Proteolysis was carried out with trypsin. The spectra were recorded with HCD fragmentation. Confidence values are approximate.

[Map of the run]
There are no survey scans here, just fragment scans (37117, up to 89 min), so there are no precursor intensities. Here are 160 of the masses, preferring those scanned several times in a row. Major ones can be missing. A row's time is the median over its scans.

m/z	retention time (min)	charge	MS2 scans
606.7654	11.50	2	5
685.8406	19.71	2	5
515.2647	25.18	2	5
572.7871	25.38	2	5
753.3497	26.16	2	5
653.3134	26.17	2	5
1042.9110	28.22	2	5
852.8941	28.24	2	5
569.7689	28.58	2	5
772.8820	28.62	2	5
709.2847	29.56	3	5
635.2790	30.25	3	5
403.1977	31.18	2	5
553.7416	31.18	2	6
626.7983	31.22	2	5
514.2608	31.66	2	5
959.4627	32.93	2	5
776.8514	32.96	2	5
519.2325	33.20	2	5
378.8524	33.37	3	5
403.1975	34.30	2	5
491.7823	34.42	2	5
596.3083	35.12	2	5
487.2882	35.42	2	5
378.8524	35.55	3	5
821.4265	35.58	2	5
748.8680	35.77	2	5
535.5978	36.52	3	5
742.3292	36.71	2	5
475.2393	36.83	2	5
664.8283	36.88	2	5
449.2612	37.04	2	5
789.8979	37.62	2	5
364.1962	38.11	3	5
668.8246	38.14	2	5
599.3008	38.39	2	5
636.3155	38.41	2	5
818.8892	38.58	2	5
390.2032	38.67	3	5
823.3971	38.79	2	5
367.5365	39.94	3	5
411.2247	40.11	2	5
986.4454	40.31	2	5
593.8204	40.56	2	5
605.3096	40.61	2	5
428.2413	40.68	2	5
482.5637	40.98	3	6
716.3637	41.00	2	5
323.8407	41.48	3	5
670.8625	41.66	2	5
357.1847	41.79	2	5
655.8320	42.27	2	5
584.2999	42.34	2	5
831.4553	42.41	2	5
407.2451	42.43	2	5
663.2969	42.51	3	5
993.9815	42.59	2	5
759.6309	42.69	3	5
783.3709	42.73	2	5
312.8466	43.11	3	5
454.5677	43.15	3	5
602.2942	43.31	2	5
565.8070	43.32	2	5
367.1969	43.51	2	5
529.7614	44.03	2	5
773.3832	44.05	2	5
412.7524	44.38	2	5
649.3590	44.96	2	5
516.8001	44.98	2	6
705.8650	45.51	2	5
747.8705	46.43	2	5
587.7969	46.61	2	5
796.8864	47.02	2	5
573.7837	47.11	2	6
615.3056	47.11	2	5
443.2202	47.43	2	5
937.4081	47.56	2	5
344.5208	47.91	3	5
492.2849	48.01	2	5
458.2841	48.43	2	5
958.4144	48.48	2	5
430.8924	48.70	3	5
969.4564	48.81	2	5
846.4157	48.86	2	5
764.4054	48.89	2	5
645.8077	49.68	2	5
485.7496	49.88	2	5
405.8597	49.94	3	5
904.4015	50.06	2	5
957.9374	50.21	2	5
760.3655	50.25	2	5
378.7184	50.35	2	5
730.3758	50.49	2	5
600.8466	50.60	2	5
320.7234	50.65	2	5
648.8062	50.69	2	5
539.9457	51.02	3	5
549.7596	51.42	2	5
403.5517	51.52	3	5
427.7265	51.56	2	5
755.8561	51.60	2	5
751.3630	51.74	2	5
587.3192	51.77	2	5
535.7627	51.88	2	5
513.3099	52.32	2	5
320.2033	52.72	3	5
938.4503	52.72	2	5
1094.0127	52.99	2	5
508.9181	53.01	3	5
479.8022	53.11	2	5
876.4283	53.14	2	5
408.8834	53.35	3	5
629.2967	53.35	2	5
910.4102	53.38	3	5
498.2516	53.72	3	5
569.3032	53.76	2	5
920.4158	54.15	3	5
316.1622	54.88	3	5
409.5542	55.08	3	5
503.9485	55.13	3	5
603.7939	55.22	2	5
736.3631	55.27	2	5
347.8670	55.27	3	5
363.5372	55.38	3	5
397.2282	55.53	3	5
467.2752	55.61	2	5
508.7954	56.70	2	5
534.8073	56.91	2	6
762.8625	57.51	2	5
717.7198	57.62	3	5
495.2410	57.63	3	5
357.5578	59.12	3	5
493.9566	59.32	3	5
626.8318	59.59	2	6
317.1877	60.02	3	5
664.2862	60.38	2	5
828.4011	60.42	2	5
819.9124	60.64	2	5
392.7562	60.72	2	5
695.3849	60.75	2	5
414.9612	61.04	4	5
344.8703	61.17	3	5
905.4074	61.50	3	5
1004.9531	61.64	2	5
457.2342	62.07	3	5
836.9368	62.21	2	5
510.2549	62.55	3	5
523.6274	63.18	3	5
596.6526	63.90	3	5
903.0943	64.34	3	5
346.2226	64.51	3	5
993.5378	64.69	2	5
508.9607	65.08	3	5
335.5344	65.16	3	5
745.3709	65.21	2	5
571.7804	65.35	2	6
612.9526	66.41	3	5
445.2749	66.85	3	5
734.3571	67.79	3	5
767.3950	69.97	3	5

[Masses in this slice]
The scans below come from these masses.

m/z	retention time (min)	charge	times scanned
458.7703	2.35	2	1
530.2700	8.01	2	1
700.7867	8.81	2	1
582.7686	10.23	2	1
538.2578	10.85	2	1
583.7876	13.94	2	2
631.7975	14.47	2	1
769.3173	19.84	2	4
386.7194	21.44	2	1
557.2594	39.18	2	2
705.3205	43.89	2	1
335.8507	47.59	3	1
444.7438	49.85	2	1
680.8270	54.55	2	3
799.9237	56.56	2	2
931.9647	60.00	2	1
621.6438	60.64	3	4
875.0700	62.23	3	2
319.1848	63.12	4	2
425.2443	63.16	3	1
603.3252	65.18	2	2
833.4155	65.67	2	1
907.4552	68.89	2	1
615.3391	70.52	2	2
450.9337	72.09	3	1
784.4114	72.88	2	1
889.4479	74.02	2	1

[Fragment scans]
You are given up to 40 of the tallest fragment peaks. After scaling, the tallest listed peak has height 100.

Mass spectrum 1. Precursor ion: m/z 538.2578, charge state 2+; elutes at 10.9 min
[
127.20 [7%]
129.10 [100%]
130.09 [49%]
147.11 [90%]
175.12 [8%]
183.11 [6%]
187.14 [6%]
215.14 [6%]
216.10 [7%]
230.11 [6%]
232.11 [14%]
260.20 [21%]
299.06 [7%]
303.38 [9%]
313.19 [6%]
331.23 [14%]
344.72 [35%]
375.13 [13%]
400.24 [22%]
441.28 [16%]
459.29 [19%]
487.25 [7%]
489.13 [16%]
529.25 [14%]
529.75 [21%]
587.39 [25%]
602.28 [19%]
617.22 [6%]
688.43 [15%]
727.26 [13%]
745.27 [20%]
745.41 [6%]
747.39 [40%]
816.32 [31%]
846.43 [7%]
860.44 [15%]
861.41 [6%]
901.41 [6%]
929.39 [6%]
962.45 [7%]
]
Leading candidate: C[Pyro-carbamidomethyl]DETKQALK, probability 70%
Peaks accounted for: y1 = 147.11 | y2 = 260.20 | y3 = 331.23 | y4 = 459.29 | y5 = 587.39 | y6 = 688.43 | y6++ = 344.72 | b4 = 489.13 | b5 = 617.22 | b6 = 745.27 | b7 = 816.32 | b8 = 929.39 | y1-H2O = 129.10 | y1-NH3 = 130.09 | y4-H2O = 441.28 | y7-H2O++ = 400.24 | b6-H2O = 727.26 | a8 = 901.41 | prec-H2O++ = 529.25 | prec-NH3++ = 529.75 | int QAL = 313.19 | int ETKQ = 487.25

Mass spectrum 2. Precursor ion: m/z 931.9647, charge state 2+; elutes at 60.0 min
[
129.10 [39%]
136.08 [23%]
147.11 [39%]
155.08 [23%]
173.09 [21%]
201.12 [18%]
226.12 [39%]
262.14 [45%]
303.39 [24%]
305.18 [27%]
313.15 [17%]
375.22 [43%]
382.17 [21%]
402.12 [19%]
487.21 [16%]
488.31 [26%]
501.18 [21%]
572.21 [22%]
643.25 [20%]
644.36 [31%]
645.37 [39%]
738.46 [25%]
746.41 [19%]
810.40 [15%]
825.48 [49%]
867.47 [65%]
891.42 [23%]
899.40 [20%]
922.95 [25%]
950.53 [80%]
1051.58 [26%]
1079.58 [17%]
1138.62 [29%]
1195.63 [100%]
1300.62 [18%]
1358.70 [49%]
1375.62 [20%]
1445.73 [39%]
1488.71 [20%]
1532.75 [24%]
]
Leading candidate: ATASSSYGSTPDHLIIDK, probability 75%
Peaks accounted for: y1 = 147.11 | y2 = 262.14 | y3 = 375.22 | y4 = 488.31 | y6 = 738.46 | y8 = 950.53 | y9 = 1051.58 | y10 = 1138.62 | y11 = 1195.63 | y12 = 1358.70 | y13 = 1445.73 | y14 = 1532.75 | y15++ = 810.40 | b2 = 173.09 | b14 = 1375.62 | b15 = 1488.71 | y1-H2O = 129.10 | b2-H2O = 155.08 | b3-H2O = 226.12 | b4-H2O = 313.15 | b6-H2O = 487.21 | prec-H2O++ = 922.95 | Y immonium = 136.08

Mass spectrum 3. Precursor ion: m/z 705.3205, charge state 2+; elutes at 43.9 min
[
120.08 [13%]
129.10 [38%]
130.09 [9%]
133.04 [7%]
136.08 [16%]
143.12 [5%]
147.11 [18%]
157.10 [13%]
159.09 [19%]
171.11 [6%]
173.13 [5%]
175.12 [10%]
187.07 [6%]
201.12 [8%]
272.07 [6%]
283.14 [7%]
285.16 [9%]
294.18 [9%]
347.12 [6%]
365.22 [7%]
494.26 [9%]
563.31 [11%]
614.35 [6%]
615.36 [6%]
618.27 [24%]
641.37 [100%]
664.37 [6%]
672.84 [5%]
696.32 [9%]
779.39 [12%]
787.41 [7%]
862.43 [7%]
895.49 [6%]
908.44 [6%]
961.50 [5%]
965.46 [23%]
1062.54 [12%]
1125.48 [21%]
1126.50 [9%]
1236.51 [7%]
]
Leading candidate: GVQC[Carbamidomethyl]GEDAVEAFK, probability 99%
Peaks accounted for: y1 = 147.11 | y2 = 294.18 | y3 = 365.22 | y4 = 494.26 | y6 = 664.37 | y7 = 779.39 | y8 = 908.44 | y9 = 965.46 | y10 = 1125.48 | b2 = 157.10 | b3 = 285.16 | y1-NH3 = 130.09 | y11-NH3 = 1236.51 | y11-H2O++ = 618.27 | a2 = 129.10 | prec-H2O++ = 696.32 | int AV-CO = 143.12 | int AV = 171.11 | int GE = 187.07 | F immonium = 120.08 | C(cam) immonium = 133.04

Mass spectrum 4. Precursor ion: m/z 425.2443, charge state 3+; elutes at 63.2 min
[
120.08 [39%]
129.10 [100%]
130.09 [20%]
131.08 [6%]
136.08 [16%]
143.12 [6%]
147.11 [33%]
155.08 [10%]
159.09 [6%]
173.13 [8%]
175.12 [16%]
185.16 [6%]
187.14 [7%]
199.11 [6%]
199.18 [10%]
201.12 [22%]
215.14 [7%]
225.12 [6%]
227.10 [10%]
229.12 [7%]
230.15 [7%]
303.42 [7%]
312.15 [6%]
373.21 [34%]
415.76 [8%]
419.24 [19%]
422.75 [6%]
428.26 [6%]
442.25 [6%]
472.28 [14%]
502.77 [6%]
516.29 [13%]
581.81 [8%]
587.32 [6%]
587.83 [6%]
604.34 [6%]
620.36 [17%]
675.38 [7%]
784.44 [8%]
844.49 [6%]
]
Leading candidate: EATKPFKVPEK, probability 90%
Peaks accounted for: y1 = 147.11 | y3 = 373.21 | y4 = 472.28 | y7 = 844.49 | y7++ = 422.75 | y1-H2O = 129.10 | y1-NH3 = 130.09 | b7-H2O = 784.44 | b8-H2O++ = 442.25 | prec-H2O+++ = 419.24 | F immonium = 120.08

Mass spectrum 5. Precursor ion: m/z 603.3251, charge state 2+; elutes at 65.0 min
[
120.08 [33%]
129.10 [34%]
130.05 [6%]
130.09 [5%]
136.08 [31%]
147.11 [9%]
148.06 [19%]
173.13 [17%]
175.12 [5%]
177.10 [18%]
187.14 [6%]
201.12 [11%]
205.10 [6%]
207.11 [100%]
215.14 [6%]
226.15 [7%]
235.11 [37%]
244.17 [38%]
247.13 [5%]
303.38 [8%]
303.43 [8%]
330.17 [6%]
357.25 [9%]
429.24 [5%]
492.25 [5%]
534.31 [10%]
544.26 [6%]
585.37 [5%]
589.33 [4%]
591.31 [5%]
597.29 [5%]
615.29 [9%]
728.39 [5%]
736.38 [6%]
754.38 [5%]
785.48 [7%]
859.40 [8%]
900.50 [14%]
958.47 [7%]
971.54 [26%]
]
Leading candidate: SFADSLEVIPK, probability 99%
Peaks accounted for: y1 = 147.11 | y2 = 244.17 | y3 = 357.25 | y7 = 785.48 | y8 = 900.50 | y9 = 971.54 | b2 = 235.11 | y1-H2O = 129.10 | y1-NH3 = 130.09 | y2-H2O = 226.15 | a2 = 207.11 | int SL-CO = 173.13 | int SL = 201.12 | int SLE = 330.17 | int SLEV = 429.24 | F immonium = 120.08

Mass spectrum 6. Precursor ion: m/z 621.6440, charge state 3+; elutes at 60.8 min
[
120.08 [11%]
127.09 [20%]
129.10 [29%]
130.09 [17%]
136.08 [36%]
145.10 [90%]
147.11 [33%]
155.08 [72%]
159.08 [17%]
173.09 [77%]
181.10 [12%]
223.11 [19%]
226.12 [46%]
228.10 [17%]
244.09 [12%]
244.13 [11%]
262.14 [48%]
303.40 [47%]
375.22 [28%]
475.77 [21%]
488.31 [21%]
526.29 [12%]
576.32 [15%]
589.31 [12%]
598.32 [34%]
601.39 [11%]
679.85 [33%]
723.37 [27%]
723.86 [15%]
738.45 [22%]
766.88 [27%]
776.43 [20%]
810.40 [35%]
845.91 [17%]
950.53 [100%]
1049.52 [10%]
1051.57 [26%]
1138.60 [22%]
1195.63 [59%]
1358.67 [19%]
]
Leading candidate: ATASSSYGSTPDHLIIDK, probability 75%
Peaks accounted for: y1 = 147.11 | y2 = 262.14 | y3 = 375.22 | y4 = 488.31 | y5 = 601.39 | y6 = 738.45 | y8 = 950.53 | y8++ = 475.77 | y9 = 1051.57 | y9++ = 526.29 | y11 = 1195.63 | y11++ = 598.32 | y12++ = 679.85 | y13++ = 723.37 | y14++ = 766.88 | y15++ = 810.40 | y16++ = 845.91 | b2 = 173.09 | b3 = 244.13 | y1-H2O = 129.10 | y1-NH3 = 130.09 | y11-H2O++ = 589.31 | b2-H2O = 155.08 | b3-H2O = 226.12 | a2 = 145.10 | int AS = 159.08 | int PDHLI = 576.32 | Y immonium = 136.08

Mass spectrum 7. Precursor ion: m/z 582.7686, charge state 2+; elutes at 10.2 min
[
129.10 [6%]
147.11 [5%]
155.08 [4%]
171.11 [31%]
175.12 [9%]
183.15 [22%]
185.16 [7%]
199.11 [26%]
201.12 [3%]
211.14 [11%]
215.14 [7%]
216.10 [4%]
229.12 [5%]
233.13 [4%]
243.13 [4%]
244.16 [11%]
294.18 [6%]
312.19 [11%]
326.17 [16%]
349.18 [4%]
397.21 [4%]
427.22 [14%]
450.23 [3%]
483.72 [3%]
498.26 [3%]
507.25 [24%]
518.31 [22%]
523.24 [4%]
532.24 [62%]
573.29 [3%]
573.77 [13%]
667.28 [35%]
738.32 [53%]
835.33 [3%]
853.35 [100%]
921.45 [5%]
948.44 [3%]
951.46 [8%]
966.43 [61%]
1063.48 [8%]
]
Leading candidate: TPLDAC[Carbamidomethyl]GTSSR, probability 99%
Peaks accounted for: y1 = 175.12 | y3 = 349.18 | y4 = 450.23 | y5 = 507.25 | y6 = 667.28 | y7 = 738.32 | y8 = 853.35 | y9 = 966.43 | y9++ = 483.72 | y10 = 1063.48 | y10++ = 532.24 | b2 = 199.11 | b3 = 312.19 | b4 = 427.22 | b5 = 498.26 | y8-H2O = 835.33 | y10-H2O++ = 523.24 | b3-H2O = 294.18 | a2 = 171.11 | prec-H2O++ = 573.77 | int PL-CO = 183.15 | int LD-CO = 201.12 | int PL = 211.14 | int LD = 229.12 | int PLD = 326.17 | int PLDA = 397.21

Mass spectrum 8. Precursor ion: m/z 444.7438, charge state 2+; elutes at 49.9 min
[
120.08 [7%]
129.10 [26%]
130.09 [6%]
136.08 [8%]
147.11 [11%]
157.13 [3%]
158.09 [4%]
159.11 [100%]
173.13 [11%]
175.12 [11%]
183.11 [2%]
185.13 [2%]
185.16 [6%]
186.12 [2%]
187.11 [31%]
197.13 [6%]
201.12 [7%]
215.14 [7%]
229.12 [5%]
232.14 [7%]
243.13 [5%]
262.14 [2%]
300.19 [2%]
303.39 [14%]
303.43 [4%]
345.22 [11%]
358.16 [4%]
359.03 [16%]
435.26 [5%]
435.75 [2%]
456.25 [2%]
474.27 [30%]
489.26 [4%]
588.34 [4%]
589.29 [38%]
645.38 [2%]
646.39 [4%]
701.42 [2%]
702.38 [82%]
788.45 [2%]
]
Leading candidate: SVLEDLGR, probability 45%; or SVLDELGR, probability 25%
The order of two neighbouring residues is in doubt.
Peaks accounted for, assuming the first: y1 = 175.12 | y2 = 232.14 | y3 = 345.22 | y5 = 589.29 | y6 = 702.38 | b2 = 187.11 | b3 = 300.19 | y1-NH3 = 158.09 | a2 = 159.11 | int DL-CO = 201.12 | int LE-CO = 215.14 | int DL = 229.12 | int LE = 243.13 | int LED = 358.16

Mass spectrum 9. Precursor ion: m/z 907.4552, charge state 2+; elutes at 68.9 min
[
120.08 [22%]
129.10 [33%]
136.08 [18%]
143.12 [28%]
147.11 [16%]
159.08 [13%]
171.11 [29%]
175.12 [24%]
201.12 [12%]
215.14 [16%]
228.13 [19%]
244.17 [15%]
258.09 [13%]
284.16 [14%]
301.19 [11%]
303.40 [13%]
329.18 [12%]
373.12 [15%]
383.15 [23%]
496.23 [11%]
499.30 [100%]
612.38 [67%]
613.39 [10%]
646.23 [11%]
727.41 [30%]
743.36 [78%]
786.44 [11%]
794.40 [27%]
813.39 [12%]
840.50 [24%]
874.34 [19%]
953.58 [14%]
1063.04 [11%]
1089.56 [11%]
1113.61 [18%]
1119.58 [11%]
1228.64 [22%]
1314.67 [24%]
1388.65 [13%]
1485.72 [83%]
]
Leading candidate: AVGTPC[Carbamidomethyl]DC[Carbamidomethyl]LLDIPNLR, probability 99%
Peaks accounted for: y1 = 175.12 | y4 = 499.30 | y5 = 612.38 | y6 = 727.41 | y7 = 840.50 | y8 = 953.58 | y9 = 1113.61 | y10 = 1228.64 | y11 = 1388.65 | y12 = 1485.72 | y12++ = 743.36 | b2 = 171.11 | b3 = 228.13 | b4 = 329.18 | y14-H2O++ = 813.39 | a2 = 143.12 | a4 = 301.19 | int GT = 159.08 | int PC[Carbamidomethyl] = 258.09 | int PC[Carbamidomethyl]D = 373.12

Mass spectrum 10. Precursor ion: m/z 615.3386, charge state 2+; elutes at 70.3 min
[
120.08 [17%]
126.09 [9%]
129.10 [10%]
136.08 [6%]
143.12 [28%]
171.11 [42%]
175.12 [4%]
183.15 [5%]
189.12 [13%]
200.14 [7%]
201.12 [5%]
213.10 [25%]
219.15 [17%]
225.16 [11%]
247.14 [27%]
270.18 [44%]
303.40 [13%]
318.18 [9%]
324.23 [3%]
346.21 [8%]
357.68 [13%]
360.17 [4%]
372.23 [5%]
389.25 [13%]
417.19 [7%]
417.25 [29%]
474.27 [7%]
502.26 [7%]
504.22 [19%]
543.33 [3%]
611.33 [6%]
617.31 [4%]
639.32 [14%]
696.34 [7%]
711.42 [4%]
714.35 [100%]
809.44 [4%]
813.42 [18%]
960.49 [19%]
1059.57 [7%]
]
Leading candidate: AVVFVPISGFHG, probability 99%
Peaks accounted for: y2 = 213.10 | y3 = 360.17 | y4 = 417.19 | y5 = 504.22 | y7 = 714.35 | y7++ = 357.68 | y8 = 813.42 | y9 = 960.49 | b2 = 171.11 | b3 = 270.18 | b4 = 417.25 | a2 = 143.12 | a4 = 389.25 | int IS = 201.12 | int VF-CO = 219.15 | int VF = 247.14 | int VVF = 346.21 | int PISGF = 502.26 | int PISGFH = 639.32 | F immonium = 120.08

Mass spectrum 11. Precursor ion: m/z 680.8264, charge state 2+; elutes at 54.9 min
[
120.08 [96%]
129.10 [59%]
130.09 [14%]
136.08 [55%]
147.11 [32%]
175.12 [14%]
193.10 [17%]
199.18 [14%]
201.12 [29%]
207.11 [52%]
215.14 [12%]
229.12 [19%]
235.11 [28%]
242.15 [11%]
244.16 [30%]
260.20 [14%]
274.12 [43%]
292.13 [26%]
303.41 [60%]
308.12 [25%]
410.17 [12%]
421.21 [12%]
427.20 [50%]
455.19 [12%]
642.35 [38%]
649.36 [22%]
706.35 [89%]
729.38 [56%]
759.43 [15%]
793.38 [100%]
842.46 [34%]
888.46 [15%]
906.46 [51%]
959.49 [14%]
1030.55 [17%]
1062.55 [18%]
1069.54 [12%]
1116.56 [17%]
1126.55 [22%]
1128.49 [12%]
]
Leading candidate: FSGYLSPSM[Oxidation]DLK, probability 99%
Peaks accounted for: y1 = 147.11 | y2 = 260.20 | y6 = 706.35 | y7 = 793.38 | y8 = 906.46 | y10 = 1126.55 | b2 = 235.11 | b3 = 292.13 | b4 = 455.19 | y1-H2O = 129.10 | y1-NH3 = 130.09 | y6-CH4SO = 642.35 | y7-CH4SO = 729.38 | y8-CH4SO = 842.46 | y8-H2O = 888.46 | y10-CH4SO = 1062.55 | b3-H2O = 274.12 | a2 = 207.11 | a4 = 427.20 | int LS = 201.12 | int DL = 229.12 | int SGY = 308.12 | int SGYL = 421.21 | F immonium = 120.08 | Y immonium = 136.08

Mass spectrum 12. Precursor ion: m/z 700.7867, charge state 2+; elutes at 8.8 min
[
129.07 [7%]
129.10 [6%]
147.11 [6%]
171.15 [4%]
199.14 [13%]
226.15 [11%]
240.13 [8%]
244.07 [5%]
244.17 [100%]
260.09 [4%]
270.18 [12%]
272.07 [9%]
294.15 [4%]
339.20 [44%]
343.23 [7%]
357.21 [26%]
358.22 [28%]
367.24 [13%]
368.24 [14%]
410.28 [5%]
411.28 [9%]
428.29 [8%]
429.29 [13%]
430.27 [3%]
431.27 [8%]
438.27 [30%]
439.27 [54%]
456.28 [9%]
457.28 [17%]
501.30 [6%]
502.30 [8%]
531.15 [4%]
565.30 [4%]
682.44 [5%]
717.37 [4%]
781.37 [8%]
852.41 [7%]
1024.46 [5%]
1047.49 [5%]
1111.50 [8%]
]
Leading candidate: EC[Carbamidomethyl]SGDASESALM[Oxidation]K, probability 90%
Peaks accounted for: y1 = 147.11 | y2 = 294.15 | y5 = 565.30 | y7 = 781.37 | y8 = 852.41 | y10 = 1024.46 | y1-H2O = 129.10 | y3-CH4SO = 343.23 | y5-CH4SO = 501.30 | y7-CH4SO = 717.37 | y11-CH4SO = 1047.49 | b2-H2O = 272.07 | b5-H2O = 531.15

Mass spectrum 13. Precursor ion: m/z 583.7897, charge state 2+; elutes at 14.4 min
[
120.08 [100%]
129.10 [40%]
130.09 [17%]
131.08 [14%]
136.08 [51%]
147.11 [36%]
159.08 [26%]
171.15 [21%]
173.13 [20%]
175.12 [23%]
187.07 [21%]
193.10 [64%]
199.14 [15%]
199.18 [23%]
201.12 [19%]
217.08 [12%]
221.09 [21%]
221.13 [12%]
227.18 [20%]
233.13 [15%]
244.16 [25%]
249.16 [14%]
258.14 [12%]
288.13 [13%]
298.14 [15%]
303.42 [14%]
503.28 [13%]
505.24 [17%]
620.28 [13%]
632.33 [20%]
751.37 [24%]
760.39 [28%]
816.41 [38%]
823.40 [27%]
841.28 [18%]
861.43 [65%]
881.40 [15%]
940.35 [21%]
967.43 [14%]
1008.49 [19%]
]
Leading candidate: ASFTQENIEK, probability 99%
Peaks accounted for: y1 = 147.11 | y4 = 503.28 | y5 = 632.33 | y6 = 760.39 | y7 = 861.43 | y8 = 1008.49 | b2 = 159.08 | y1-H2O = 129.10 | y1-NH3 = 130.09 | y2-H2O = 258.14 | b3-H2O = 288.13 | a2 = 131.08 | F immonium = 120.08

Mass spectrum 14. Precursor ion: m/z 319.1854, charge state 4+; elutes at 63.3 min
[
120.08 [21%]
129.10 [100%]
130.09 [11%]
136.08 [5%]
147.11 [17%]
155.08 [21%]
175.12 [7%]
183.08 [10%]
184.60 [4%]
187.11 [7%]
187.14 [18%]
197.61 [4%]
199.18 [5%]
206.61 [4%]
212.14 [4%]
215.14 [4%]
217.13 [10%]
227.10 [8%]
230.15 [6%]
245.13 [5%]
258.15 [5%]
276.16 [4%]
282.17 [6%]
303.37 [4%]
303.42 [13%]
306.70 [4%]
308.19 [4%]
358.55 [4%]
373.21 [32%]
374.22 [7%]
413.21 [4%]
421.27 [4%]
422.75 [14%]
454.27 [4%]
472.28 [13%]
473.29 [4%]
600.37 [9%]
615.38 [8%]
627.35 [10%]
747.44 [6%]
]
The same neutral mass as scan 4, in a different charge state and at about the same time. Recurring here: that scan's y1, y3, y4 and y7++.
Leading candidate: EATKPFKVPEK, probability 99%
Peaks accounted for: y1 = 147.11 | y2 = 276.16 | y3 = 373.21 | y3++ = 187.11 | y4 = 472.28 | y5 = 600.37 | y6 = 747.44 | y7++ = 422.75 | y7+++ = 282.17 | y9+++ = 358.55 | y1-H2O = 129.10 | y1-NH3 = 130.09 | y2-H2O = 258.15 | b2-H2O = 183.08 | b4-H2O++ = 206.61 | int TK-H2O = 212.14 | int PF-CO = 217.13 | int PE = 227.10 | int TK = 230.15 | int PF = 245.13 | F immonium = 120.08

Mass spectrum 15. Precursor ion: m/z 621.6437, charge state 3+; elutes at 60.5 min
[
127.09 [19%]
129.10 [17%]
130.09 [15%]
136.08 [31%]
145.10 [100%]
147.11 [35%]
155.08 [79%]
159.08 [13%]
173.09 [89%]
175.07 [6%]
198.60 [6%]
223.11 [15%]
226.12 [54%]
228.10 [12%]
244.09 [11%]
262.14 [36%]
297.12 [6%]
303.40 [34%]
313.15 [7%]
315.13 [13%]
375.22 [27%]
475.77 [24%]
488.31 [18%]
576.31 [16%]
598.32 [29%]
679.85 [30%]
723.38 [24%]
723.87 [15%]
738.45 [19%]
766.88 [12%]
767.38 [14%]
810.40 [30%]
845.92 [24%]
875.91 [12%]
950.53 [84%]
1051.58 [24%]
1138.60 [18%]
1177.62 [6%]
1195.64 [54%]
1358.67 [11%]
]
Leading candidate: ATASSSYGSTPDHLIIDK, probability 75%
Peaks accounted for: y1 = 147.11 | y2 = 262.14 | y3 = 375.22 | y4 = 488.31 | y6 = 738.45 | y8 = 950.53 | y8++ = 475.77 | y9 = 1051.58 | y10 = 1138.60 | y11 = 1195.64 | y11++ = 598.32 | y12++ = 679.85 | y13++ = 723.38 | y14++ = 766.88 | y15++ = 810.40 | y16++ = 845.92 | b2 = 173.09 | y1-H2O = 129.10 | y1-NH3 = 130.09 | y11-H2O = 1177.62 | b2-H2O = 155.08 | b3-H2O = 226.12 | b4-H2O = 313.15 | a2 = 145.10 | int AS = 159.08 | int SS = 175.07 | int PDHLI = 576.31 | Y immonium = 136.08 | y14++ M+1 = 767.38

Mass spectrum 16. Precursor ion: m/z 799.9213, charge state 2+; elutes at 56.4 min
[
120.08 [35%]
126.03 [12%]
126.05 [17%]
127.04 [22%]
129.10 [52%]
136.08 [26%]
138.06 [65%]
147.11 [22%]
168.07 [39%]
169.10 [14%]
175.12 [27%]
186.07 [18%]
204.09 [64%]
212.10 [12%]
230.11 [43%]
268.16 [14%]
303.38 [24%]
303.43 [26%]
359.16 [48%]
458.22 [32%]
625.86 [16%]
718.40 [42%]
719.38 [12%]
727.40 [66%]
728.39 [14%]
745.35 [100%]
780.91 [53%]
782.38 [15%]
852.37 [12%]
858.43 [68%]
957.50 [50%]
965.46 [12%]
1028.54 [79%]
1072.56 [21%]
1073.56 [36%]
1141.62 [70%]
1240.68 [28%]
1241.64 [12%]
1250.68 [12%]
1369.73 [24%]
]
Leading candidate: TQEVIAVLPGEQ[Deamidated]GTR, probability 90%
Peaks accounted for: y1 = 175.12 | y7 = 745.35 | y8 = 858.43 | y9 = 957.50 | y10 = 1028.54 | y11 = 1141.62 | y13 = 1369.73 | b2 = 230.11 | b3 = 359.16 | b2-H2O = 212.10 | int LPG = 268.16

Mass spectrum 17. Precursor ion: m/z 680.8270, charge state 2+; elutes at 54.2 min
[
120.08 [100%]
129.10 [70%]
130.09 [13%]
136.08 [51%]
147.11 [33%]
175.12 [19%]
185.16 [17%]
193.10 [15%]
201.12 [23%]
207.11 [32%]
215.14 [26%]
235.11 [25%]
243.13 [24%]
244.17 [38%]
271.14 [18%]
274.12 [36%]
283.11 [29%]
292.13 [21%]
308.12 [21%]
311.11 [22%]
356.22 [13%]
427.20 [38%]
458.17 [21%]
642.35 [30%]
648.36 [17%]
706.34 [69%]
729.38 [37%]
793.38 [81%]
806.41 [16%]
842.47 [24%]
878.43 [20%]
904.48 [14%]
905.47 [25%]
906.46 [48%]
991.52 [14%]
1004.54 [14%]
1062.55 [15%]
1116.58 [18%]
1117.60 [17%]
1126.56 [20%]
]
The same precursor as scan 11. Shared peaks include that scan's b2, b3, y1, y6, y7, y8 and y10.
Leading candidate: FSGYLSPSM[Oxidation]DLK, probability 99%
Peaks accounted for: y1 = 147.11 | y6 = 706.34 | y7 = 793.38 | y8 = 906.46 | y10 = 1126.56 | b2 = 235.11 | b3 = 292.13 | y1-H2O = 129.10 | y1-NH3 = 130.09 | y6-CH4SO = 642.35 | y7-CH4SO = 729.38 | y8-CH4SO = 842.47 | y10-CH4SO = 1062.55 | b3-H2O = 274.12 | a2 = 207.11 | int LS = 201.12 | int SGY = 308.12 | F immonium = 120.08 | Y immonium = 136.08

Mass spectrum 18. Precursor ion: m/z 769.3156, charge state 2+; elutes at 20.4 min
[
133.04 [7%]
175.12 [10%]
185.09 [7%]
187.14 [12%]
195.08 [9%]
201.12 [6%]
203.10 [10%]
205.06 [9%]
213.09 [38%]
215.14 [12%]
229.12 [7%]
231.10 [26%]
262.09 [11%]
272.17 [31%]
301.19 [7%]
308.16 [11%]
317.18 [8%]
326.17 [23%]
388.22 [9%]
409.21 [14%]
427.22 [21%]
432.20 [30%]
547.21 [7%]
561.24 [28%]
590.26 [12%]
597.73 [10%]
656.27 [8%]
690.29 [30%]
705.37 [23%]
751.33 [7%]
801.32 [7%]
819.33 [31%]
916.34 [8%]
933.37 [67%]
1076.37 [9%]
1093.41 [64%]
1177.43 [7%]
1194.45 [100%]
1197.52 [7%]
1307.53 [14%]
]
Leading candidate: ETITC[Carbamidomethyl]NEEEC[Carbamidomethyl]PR, probability 99%
Peaks accounted for: y1 = 175.12 | y2 = 272.17 | y3 = 432.20 | y4 = 561.24 | y5 = 690.29 | y6 = 819.33 | y7 = 933.37 | y8 = 1093.41 | y8++ = 547.21 | y9 = 1194.45 | y9++ = 597.73 | y10 = 1307.53 | b2 = 231.10 | y6-H2O = 801.32 | y7-NH3 = 916.34 | y8-NH3 = 1076.37 | y9-NH3 = 1177.43 | b2-H2O = 213.09 | b3-H2O = 326.17 | b4-H2O = 427.22 | a2 = 203.10 | int TI-CO = 187.14 | int TI = 215.14 | int TC[Carbamidomethyl] = 262.09 | C(cam) immonium = 133.04

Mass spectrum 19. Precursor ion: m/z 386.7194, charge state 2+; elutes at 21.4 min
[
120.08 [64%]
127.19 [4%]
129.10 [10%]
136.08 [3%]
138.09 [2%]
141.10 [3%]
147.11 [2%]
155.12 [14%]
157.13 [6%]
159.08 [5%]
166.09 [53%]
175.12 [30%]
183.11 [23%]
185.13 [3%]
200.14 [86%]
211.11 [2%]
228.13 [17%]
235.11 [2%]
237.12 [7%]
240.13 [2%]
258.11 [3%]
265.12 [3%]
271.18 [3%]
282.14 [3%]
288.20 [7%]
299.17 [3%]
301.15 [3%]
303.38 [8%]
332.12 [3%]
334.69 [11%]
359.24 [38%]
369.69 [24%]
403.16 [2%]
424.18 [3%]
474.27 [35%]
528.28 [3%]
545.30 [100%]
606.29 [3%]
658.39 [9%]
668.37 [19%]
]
Leading candidate: NLADALR, probability 50%; or NIADALR, probability 50%
The sequence fits with Ile and with Leu.
Peaks accounted for, assuming the first: y1 = 175.12 | y2 = 288.20 | y3 = 359.24 | y4 = 474.27 | y5 = 545.30 | y6 = 658.39 | b2 = 228.13 | b3 = 299.17 | y5-NH3 = 528.28 | b2-NH3 = 211.11 | b3-NH3 = 282.14 | a2 = 200.14 | a3 = 271.18 | int LA-CO = 157.13 | int LA = 185.13 | int ADA = 258.11

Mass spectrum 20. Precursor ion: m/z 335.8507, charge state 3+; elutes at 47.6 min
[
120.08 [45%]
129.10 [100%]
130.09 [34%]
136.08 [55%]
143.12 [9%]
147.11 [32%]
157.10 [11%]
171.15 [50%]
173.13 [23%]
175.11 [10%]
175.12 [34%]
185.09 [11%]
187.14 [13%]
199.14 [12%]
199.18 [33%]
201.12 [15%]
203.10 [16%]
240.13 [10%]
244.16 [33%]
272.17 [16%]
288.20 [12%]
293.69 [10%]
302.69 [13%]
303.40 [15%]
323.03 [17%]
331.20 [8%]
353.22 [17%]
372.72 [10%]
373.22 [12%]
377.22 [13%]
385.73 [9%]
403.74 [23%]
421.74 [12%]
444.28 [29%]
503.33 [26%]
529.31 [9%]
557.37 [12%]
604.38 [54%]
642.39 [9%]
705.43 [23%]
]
Leading candidate: YAEIEKPR, probability 98%
Peaks accounted for: y1 = 175.12 | y2 = 272.17 | y4 = 529.31 | y5 = 642.39 | y7++ = 421.74 | y6-H2O++ = 377.22 | Y immonium = 136.08

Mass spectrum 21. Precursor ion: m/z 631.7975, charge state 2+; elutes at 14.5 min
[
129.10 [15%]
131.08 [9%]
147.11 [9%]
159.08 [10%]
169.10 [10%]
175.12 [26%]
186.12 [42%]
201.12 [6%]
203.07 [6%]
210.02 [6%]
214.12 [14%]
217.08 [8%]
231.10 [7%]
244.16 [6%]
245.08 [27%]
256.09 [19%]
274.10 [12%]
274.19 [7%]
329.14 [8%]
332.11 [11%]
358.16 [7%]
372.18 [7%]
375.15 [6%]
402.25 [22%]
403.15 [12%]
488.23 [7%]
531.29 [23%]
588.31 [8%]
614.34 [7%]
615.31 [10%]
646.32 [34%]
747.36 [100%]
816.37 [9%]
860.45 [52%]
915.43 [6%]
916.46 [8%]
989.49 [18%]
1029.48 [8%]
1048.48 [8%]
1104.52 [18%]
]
Leading candidate: ASDELTDEQVR, probability 99%
Peaks accounted for: y1 = 175.12 | y2 = 274.19 | y3 = 402.25 | y4 = 531.29 | y5 = 646.32 | y6 = 747.36 | y7 = 860.45 | y8 = 989.49 | y9 = 1104.52 | b2 = 159.08 | b3 = 274.10 | b4 = 403.15 | b3-H2O = 256.09 | a2 = 131.08 | a4 = 375.15 | int SD = 203.07 | int TD = 217.08 | int DE = 245.08 | int SDE = 332.11 | int DEL = 358.16

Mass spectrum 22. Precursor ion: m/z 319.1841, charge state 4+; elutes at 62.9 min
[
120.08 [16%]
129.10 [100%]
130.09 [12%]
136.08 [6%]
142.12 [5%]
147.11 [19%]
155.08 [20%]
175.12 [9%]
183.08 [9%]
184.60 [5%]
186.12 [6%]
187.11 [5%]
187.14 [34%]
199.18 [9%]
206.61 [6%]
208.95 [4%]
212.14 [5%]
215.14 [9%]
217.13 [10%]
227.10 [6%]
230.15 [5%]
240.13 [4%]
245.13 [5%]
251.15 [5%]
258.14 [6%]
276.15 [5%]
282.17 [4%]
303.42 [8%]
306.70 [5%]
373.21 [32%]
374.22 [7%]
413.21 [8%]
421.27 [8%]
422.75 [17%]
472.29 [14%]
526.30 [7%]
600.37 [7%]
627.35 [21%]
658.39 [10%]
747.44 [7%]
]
The same neutral mass as scan 4, in a different charge state and at about the same time. Shared peaks include scan 4's y1, y3 and y7++.
Leading candidate: EATKPFKVPEK, probability 99%
Peaks accounted for: y1 = 147.11 | y2 = 276.15 | y3 = 373.21 | y3++ = 187.11 | y5 = 600.37 | y6 = 747.44 | y7++ = 422.75 | y7+++ = 282.17 | y1-H2O = 129.10 | y1-NH3 = 130.09 | y2-H2O = 258.14 | b2-H2O = 183.08 | b4-H2O++ = 206.61 | F immonium = 120.08

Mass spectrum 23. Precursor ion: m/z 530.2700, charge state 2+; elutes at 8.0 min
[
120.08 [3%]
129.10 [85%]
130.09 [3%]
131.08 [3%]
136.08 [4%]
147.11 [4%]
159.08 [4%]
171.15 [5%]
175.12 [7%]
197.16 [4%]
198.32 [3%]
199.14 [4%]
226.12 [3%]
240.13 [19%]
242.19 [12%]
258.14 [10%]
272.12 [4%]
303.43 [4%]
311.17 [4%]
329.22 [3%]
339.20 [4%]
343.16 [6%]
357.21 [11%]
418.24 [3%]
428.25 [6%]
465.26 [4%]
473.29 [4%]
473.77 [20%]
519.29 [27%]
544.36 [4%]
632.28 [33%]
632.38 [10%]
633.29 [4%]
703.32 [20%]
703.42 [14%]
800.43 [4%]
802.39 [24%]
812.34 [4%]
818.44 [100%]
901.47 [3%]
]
Leading candidate: ASVVAPSGDEK, probability 99%
Peaks accounted for: y1 = 147.11 | y7 = 703.32 | y8 = 802.39 | y9 = 901.47 | b2 = 159.08 | b3 = 258.14 | b4 = 357.21 | b5 = 428.25 | y1-H2O = 129.10 | y1-NH3 = 130.09 | y7-H2O++ = 343.16 | b3-H2O = 240.13 | b4-H2O = 339.20 | a2 = 131.08 | a4 = 329.22

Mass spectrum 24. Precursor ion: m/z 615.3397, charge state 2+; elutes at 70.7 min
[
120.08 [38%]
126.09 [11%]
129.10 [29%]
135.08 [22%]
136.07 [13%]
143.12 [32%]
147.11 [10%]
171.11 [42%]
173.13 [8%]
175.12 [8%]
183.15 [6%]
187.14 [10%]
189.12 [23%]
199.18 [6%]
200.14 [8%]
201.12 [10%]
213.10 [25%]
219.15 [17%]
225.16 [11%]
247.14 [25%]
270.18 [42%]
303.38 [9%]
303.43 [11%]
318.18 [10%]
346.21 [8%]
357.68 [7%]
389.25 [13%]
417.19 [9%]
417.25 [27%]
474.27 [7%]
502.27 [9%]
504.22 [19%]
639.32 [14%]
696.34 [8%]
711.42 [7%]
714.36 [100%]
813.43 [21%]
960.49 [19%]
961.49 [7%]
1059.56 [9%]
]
Same precursor as scan 10 and at about the same time. Recurring here: that scan's b4, y2, y4, y5, y7, y7++, y8 and y9.
Leading candidate: AVVFVPISGFHG, probability 99%
Peaks accounted for: y2 = 213.10 | y4 = 417.19 | y5 = 504.22 | y7 = 714.36 | y7++ = 357.68 | y8 = 813.43 | y9 = 960.49 | y10 = 1059.56 | b2 = 171.11 | b3 = 270.18 | b4 = 417.25 | y7-H2O = 696.34 | a2 = 143.12 | a4 = 389.25 | int IS-CO = 173.13 | int IS = 201.12 | int VF-CO = 219.15 | int VF = 247.14 | int VVF = 346.21 | int PISGF = 502.27 | int PISGFH = 639.32 | F immonium = 120.08

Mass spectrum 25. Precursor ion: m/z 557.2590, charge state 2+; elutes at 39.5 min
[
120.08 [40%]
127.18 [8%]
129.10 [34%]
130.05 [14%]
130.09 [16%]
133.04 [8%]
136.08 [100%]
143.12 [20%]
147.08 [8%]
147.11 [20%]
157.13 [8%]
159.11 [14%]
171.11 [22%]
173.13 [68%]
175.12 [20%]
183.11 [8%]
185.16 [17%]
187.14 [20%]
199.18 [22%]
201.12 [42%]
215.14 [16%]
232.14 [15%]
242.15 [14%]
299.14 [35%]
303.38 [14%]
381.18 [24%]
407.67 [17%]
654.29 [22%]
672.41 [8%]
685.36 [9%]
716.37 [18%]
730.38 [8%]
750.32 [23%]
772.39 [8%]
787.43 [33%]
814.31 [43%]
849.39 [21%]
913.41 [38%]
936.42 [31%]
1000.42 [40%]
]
Leading candidate: ISVC[Carbamidomethyl]C[Carbamidomethyl]LSM[Oxidation]K, probability 99%
Peaks accounted for: y1 = 147.11 | y3 = 381.18 | y5 = 654.29 | y6++ = 407.67 | y8 = 1000.42 | b2 = 201.12 | y1-H2O = 129.10 | y1-NH3 = 130.09 | y6-CH4SO = 750.32 | y7-CH4SO = 849.39 | y8-CH4SO = 936.42 | b2-H2O = 183.11 | a2 = 173.13 | C(cam) immonium = 133.04

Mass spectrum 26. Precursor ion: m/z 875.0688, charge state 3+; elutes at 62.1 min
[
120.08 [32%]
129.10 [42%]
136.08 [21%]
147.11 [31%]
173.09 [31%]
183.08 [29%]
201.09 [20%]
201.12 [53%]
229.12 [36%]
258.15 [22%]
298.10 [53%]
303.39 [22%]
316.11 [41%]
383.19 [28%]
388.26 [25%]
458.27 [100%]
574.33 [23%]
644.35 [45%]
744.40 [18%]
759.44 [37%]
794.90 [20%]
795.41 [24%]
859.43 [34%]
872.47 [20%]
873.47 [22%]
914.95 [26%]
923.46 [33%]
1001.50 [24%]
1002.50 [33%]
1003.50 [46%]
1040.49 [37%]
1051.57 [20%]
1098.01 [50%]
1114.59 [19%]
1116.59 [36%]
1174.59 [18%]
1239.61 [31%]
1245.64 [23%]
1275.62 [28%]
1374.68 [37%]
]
Leading candidate: EADLDSM[Oxidation]QETIEELEDGKADLQK, probability 99%
Peaks accounted for: y1 = 147.11 | y3 = 388.26 | y5 = 574.33 | y7 = 759.44 | y9 = 1003.50 | y10 = 1116.59 | y11 = 1245.64 | y12 = 1374.68 | y14++ = 794.90 | y15++ = 859.43 | y16++ = 923.46 | y18++ = 1040.49 | y19++ = 1098.01 | b2 = 201.09 | b3 = 316.11 | y1-H2O = 129.10 | y2-NH3 = 258.15 | y16-NH3++ = 914.95 | b2-H2O = 183.08 | b3-H2O = 298.10 | a2 = 173.09 | int DL-CO = 201.12 | int DL = 229.12 | y14++ M+1 = 795.41

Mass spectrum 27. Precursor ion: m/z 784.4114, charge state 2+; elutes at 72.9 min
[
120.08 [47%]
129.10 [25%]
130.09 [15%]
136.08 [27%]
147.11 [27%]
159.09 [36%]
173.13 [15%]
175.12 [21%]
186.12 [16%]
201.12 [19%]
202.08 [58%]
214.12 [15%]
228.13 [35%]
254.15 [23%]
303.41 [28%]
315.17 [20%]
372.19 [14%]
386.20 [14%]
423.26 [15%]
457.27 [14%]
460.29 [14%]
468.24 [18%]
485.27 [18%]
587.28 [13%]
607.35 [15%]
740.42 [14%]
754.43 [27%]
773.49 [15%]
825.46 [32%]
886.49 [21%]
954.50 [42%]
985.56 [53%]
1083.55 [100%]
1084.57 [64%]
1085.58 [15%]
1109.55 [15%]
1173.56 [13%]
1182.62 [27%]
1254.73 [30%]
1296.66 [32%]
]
Leading candidate: ASINVEEAFFTLAR, probability 99%
Peaks accounted for: y1 = 175.12 | y4 = 460.29 | y5 = 607.35 | y6 = 754.43 | y7 = 825.46 | y8 = 954.50 | y9 = 1083.55 | y10 = 1182.62 | y11 = 1296.66 | b4 = 386.20 | b5 = 485.27 | b3-H2O = 254.15 | b5-NH3 = 468.24 | a5 = 457.27 | int SI-CO = 173.13 | int NV-CO = 186.12 | int SI = 201.12 | int NV = 214.12 | int IN = 228.13 | int SIN = 315.17 | F immonium = 120.08

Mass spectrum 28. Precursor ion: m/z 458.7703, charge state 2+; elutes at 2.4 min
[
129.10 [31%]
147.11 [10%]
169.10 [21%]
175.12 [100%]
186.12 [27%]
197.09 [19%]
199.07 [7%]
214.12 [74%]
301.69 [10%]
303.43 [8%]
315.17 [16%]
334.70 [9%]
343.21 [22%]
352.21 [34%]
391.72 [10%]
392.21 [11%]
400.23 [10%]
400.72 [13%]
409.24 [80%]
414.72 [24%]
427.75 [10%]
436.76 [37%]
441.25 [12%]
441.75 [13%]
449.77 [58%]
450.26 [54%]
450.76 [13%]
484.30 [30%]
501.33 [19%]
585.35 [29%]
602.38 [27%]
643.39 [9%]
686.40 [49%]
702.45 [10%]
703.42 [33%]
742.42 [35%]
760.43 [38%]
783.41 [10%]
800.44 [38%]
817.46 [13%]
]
Leading candidate: VNTTGIRR, probability 95%
Peaks accounted for: y1 = 175.12 | y4 = 501.33 | y5 = 602.38 | y5++ = 301.69 | y6 = 703.42 | y6++ = 352.21 | y7 = 817.46 | y7++ = 409.24 | b2 = 214.12 | b3 = 315.17 | b7 = 742.42 | y4-NH3 = 484.30 | y5-NH3 = 585.35 | y6-NH3 = 686.40 | y6-H2O++ = 343.21 | y7-NH3 = 800.44 | y7-H2O++ = 400.23 | y7-NH3++ = 400.72 | b2-NH3 = 197.09 | a2 = 186.12 | prec-H2O++ = 449.77 | prec-NH3++ = 450.26

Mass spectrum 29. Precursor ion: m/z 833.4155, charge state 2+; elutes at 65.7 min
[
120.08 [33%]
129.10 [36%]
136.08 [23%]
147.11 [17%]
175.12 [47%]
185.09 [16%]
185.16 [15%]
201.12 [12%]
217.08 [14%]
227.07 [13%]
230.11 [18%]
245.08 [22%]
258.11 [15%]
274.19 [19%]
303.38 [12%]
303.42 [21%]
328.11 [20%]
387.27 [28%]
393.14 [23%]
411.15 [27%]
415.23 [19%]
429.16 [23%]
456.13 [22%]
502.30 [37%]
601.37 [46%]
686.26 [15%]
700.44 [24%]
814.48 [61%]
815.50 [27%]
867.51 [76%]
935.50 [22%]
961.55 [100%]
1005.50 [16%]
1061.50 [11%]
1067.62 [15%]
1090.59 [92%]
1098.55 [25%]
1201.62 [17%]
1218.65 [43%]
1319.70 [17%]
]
Leading candidate: EDTTQEFNVVDIVR selected as M+1, probability 99%
Peaks accounted for: y1 = 175.12 | y2 = 274.19 | y3 = 387.27 | y4 = 502.30 | y5 = 601.37 | y6 = 700.44 | y7 = 814.48 | y8 = 961.55 | y9 = 1090.59 | y10 = 1218.65 | y11 = 1319.70 | b2 = 245.08 | y10-NH3 = 1201.62 | b2-H2O = 227.07 | b3-H2O = 328.11 | b4-H2O = 429.16 | b6-H2O = 686.26 | a2 = 217.08 | int TQ = 230.11 | int QE = 258.11 | F immonium = 120.08

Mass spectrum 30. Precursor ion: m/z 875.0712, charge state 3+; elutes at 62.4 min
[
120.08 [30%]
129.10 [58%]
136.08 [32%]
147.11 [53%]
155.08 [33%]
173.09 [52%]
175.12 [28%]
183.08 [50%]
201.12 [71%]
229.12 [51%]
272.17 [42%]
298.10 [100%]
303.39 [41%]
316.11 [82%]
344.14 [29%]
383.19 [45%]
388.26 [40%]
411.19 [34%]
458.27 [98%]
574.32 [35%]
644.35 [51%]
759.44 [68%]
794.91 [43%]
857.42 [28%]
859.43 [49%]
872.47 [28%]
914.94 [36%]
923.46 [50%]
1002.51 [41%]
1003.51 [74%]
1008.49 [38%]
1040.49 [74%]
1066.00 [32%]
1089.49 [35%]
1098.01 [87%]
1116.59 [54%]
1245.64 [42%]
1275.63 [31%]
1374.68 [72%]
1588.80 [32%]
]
Same precursor as scan 26 and at about the same time. Shared peaks include scan 26's y10, y11, y12, y14++, y15++, y16++, y18++ and y19++.
Leading candidate: EADLDSM[Oxidation]QETIEELEDGKADLQK, probability 99%
Peaks accounted for: y1 = 147.11 | y3 = 388.26 | y5 = 574.32 | y7 = 759.44 | y9 = 1003.51 | y10 = 1116.59 | y11 = 1245.64 | y12 = 1374.68 | y14 = 1588.80 | y14++ = 794.91 | y15++ = 859.43 | y16++ = 923.46 | y18++ = 1040.49 | y19++ = 1098.01 | b3 = 316.11 | y1-H2O = 129.10 | y16-NH3++ = 914.94 | y18-CH4SO++ = 1008.49 | y19-CH4SO++ = 1066.00 | y19-NH3++ = 1089.49 | b2-H2O = 183.08 | b3-H2O = 298.10 | b4-H2O = 411.19 | a2 = 173.09 | int DL-CO = 201.12 | int DL = 229.12 | int DLD = 344.14

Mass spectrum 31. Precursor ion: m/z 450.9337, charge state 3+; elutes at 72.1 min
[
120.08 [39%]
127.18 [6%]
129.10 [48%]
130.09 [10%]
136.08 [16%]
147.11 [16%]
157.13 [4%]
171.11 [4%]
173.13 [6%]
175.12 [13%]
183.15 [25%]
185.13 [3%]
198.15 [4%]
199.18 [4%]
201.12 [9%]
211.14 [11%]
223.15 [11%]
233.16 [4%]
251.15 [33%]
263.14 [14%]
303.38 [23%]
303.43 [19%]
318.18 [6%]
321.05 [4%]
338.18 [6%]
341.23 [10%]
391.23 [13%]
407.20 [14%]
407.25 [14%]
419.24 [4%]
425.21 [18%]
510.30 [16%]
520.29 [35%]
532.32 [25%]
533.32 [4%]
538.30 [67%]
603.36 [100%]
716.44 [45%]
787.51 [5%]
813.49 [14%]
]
Leading candidate: HLSSLPLAIRPF, probability 99%
Peaks accounted for: y2 = 263.14 | y3 = 419.24 | y4 = 532.32 | y5 = 603.36 | y6 = 716.44 | y7 = 813.49 | y7++ = 407.25 | b2 = 251.15 | b3 = 338.18 | b4 = 425.21 | b5 = 538.30 | b6++ = 318.18 | b4-H2O = 407.20 | b5-H2O = 520.29 | a2 = 223.15 | a5 = 510.30 | int LA-CO = 157.13 | int LS-CO = 173.13 | int LP-CO = 183.15 | int LA = 185.13 | int LS = 201.12 | int LP = 211.14 | int AIR = 341.23 | F immonium = 120.08

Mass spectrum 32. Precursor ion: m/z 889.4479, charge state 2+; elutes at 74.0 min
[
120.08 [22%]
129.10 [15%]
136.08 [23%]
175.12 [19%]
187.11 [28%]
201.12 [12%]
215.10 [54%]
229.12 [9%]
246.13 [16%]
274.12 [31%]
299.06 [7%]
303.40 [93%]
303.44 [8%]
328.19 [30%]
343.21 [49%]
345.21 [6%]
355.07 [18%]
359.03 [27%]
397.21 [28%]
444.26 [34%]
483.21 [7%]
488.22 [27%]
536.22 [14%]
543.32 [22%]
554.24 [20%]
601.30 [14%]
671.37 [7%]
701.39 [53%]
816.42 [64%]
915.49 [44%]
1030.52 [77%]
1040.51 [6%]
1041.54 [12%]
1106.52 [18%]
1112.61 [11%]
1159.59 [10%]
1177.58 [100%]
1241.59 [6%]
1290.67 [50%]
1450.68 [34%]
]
Leading candidate: DVLC[Carbamidomethyl]LFDVDGTVTPAR, probability 99%
Peaks accounted for: y1 = 175.12 | y3 = 343.21 | y4 = 444.26 | y5 = 543.32 | y7 = 701.39 | y8 = 816.42 | y9 = 915.49 | y10 = 1030.52 | y11 = 1177.58 | y12 = 1290.67 | b2 = 215.10 | b3 = 328.19 | b4 = 488.22 | b5 = 601.30 | a2 = 187.11 | int TV = 201.12 | int LC[Carbamidomethyl]-CO = 246.13 | int LC[Carbamidomethyl] = 274.12 | int C[Carbamidomethyl]LFD = 536.22 | F immonium = 120.08

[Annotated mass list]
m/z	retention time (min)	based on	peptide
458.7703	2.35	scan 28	VNTTGIRR
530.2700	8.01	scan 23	ASVVAPSGDEK
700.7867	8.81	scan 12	EC[Carbamidomethyl]SGDASESALM[Oxidation]K
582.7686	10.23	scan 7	TPLDAC[Carbamidomethyl]GTSSR
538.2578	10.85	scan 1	C[Pyro-carbamidomethyl]DETKQALK (uncertain)
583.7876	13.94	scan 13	ASFTQENIEK
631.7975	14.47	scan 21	ASDELTDEQVR
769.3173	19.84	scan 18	ETITC[Carbamidomethyl]NEEEC[Carbamidomethyl]PR
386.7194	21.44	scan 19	NLADALR (I or L uncertain)
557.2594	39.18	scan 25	ISVC[Carbamidomethyl]C[Carbamidomethyl]LSM[Oxidation]K
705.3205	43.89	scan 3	GVQC[Carbamidomethyl]GEDAVEAFK
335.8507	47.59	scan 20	YAEIEKPR
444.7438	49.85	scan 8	SVLEDLGR (only a guess)
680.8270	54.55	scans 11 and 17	FSGYLSPSM[Oxidation]DLK
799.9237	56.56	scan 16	TQEVIAVLPGEQ[Deamidated]GTR
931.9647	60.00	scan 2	ATASSSYGSTPDHLIIDK (uncertain)
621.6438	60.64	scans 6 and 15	ATASSSYGSTPDHLIIDK (uncertain)
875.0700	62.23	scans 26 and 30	EADLDSM[Oxidation]QETIEELEDGKADLQK
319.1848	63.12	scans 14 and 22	EATKPFKVPEK
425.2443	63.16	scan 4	EATKPFKVPEK
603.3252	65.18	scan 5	SFADSLEVIPK
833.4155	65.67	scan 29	EDTTQEFNVVDIVR selected as M+1
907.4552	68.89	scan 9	AVGTPC[Carbamidomethyl]DC[Carbamidomethyl]LLDIPNLR
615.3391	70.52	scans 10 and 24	AVVFVPISGFHG
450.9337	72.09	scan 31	HLSSLPLAIRPF
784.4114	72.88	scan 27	ASINVEEAFFTLAR
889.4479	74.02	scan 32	DVLC[Carbamidomethyl]LFDVDGTVTPAR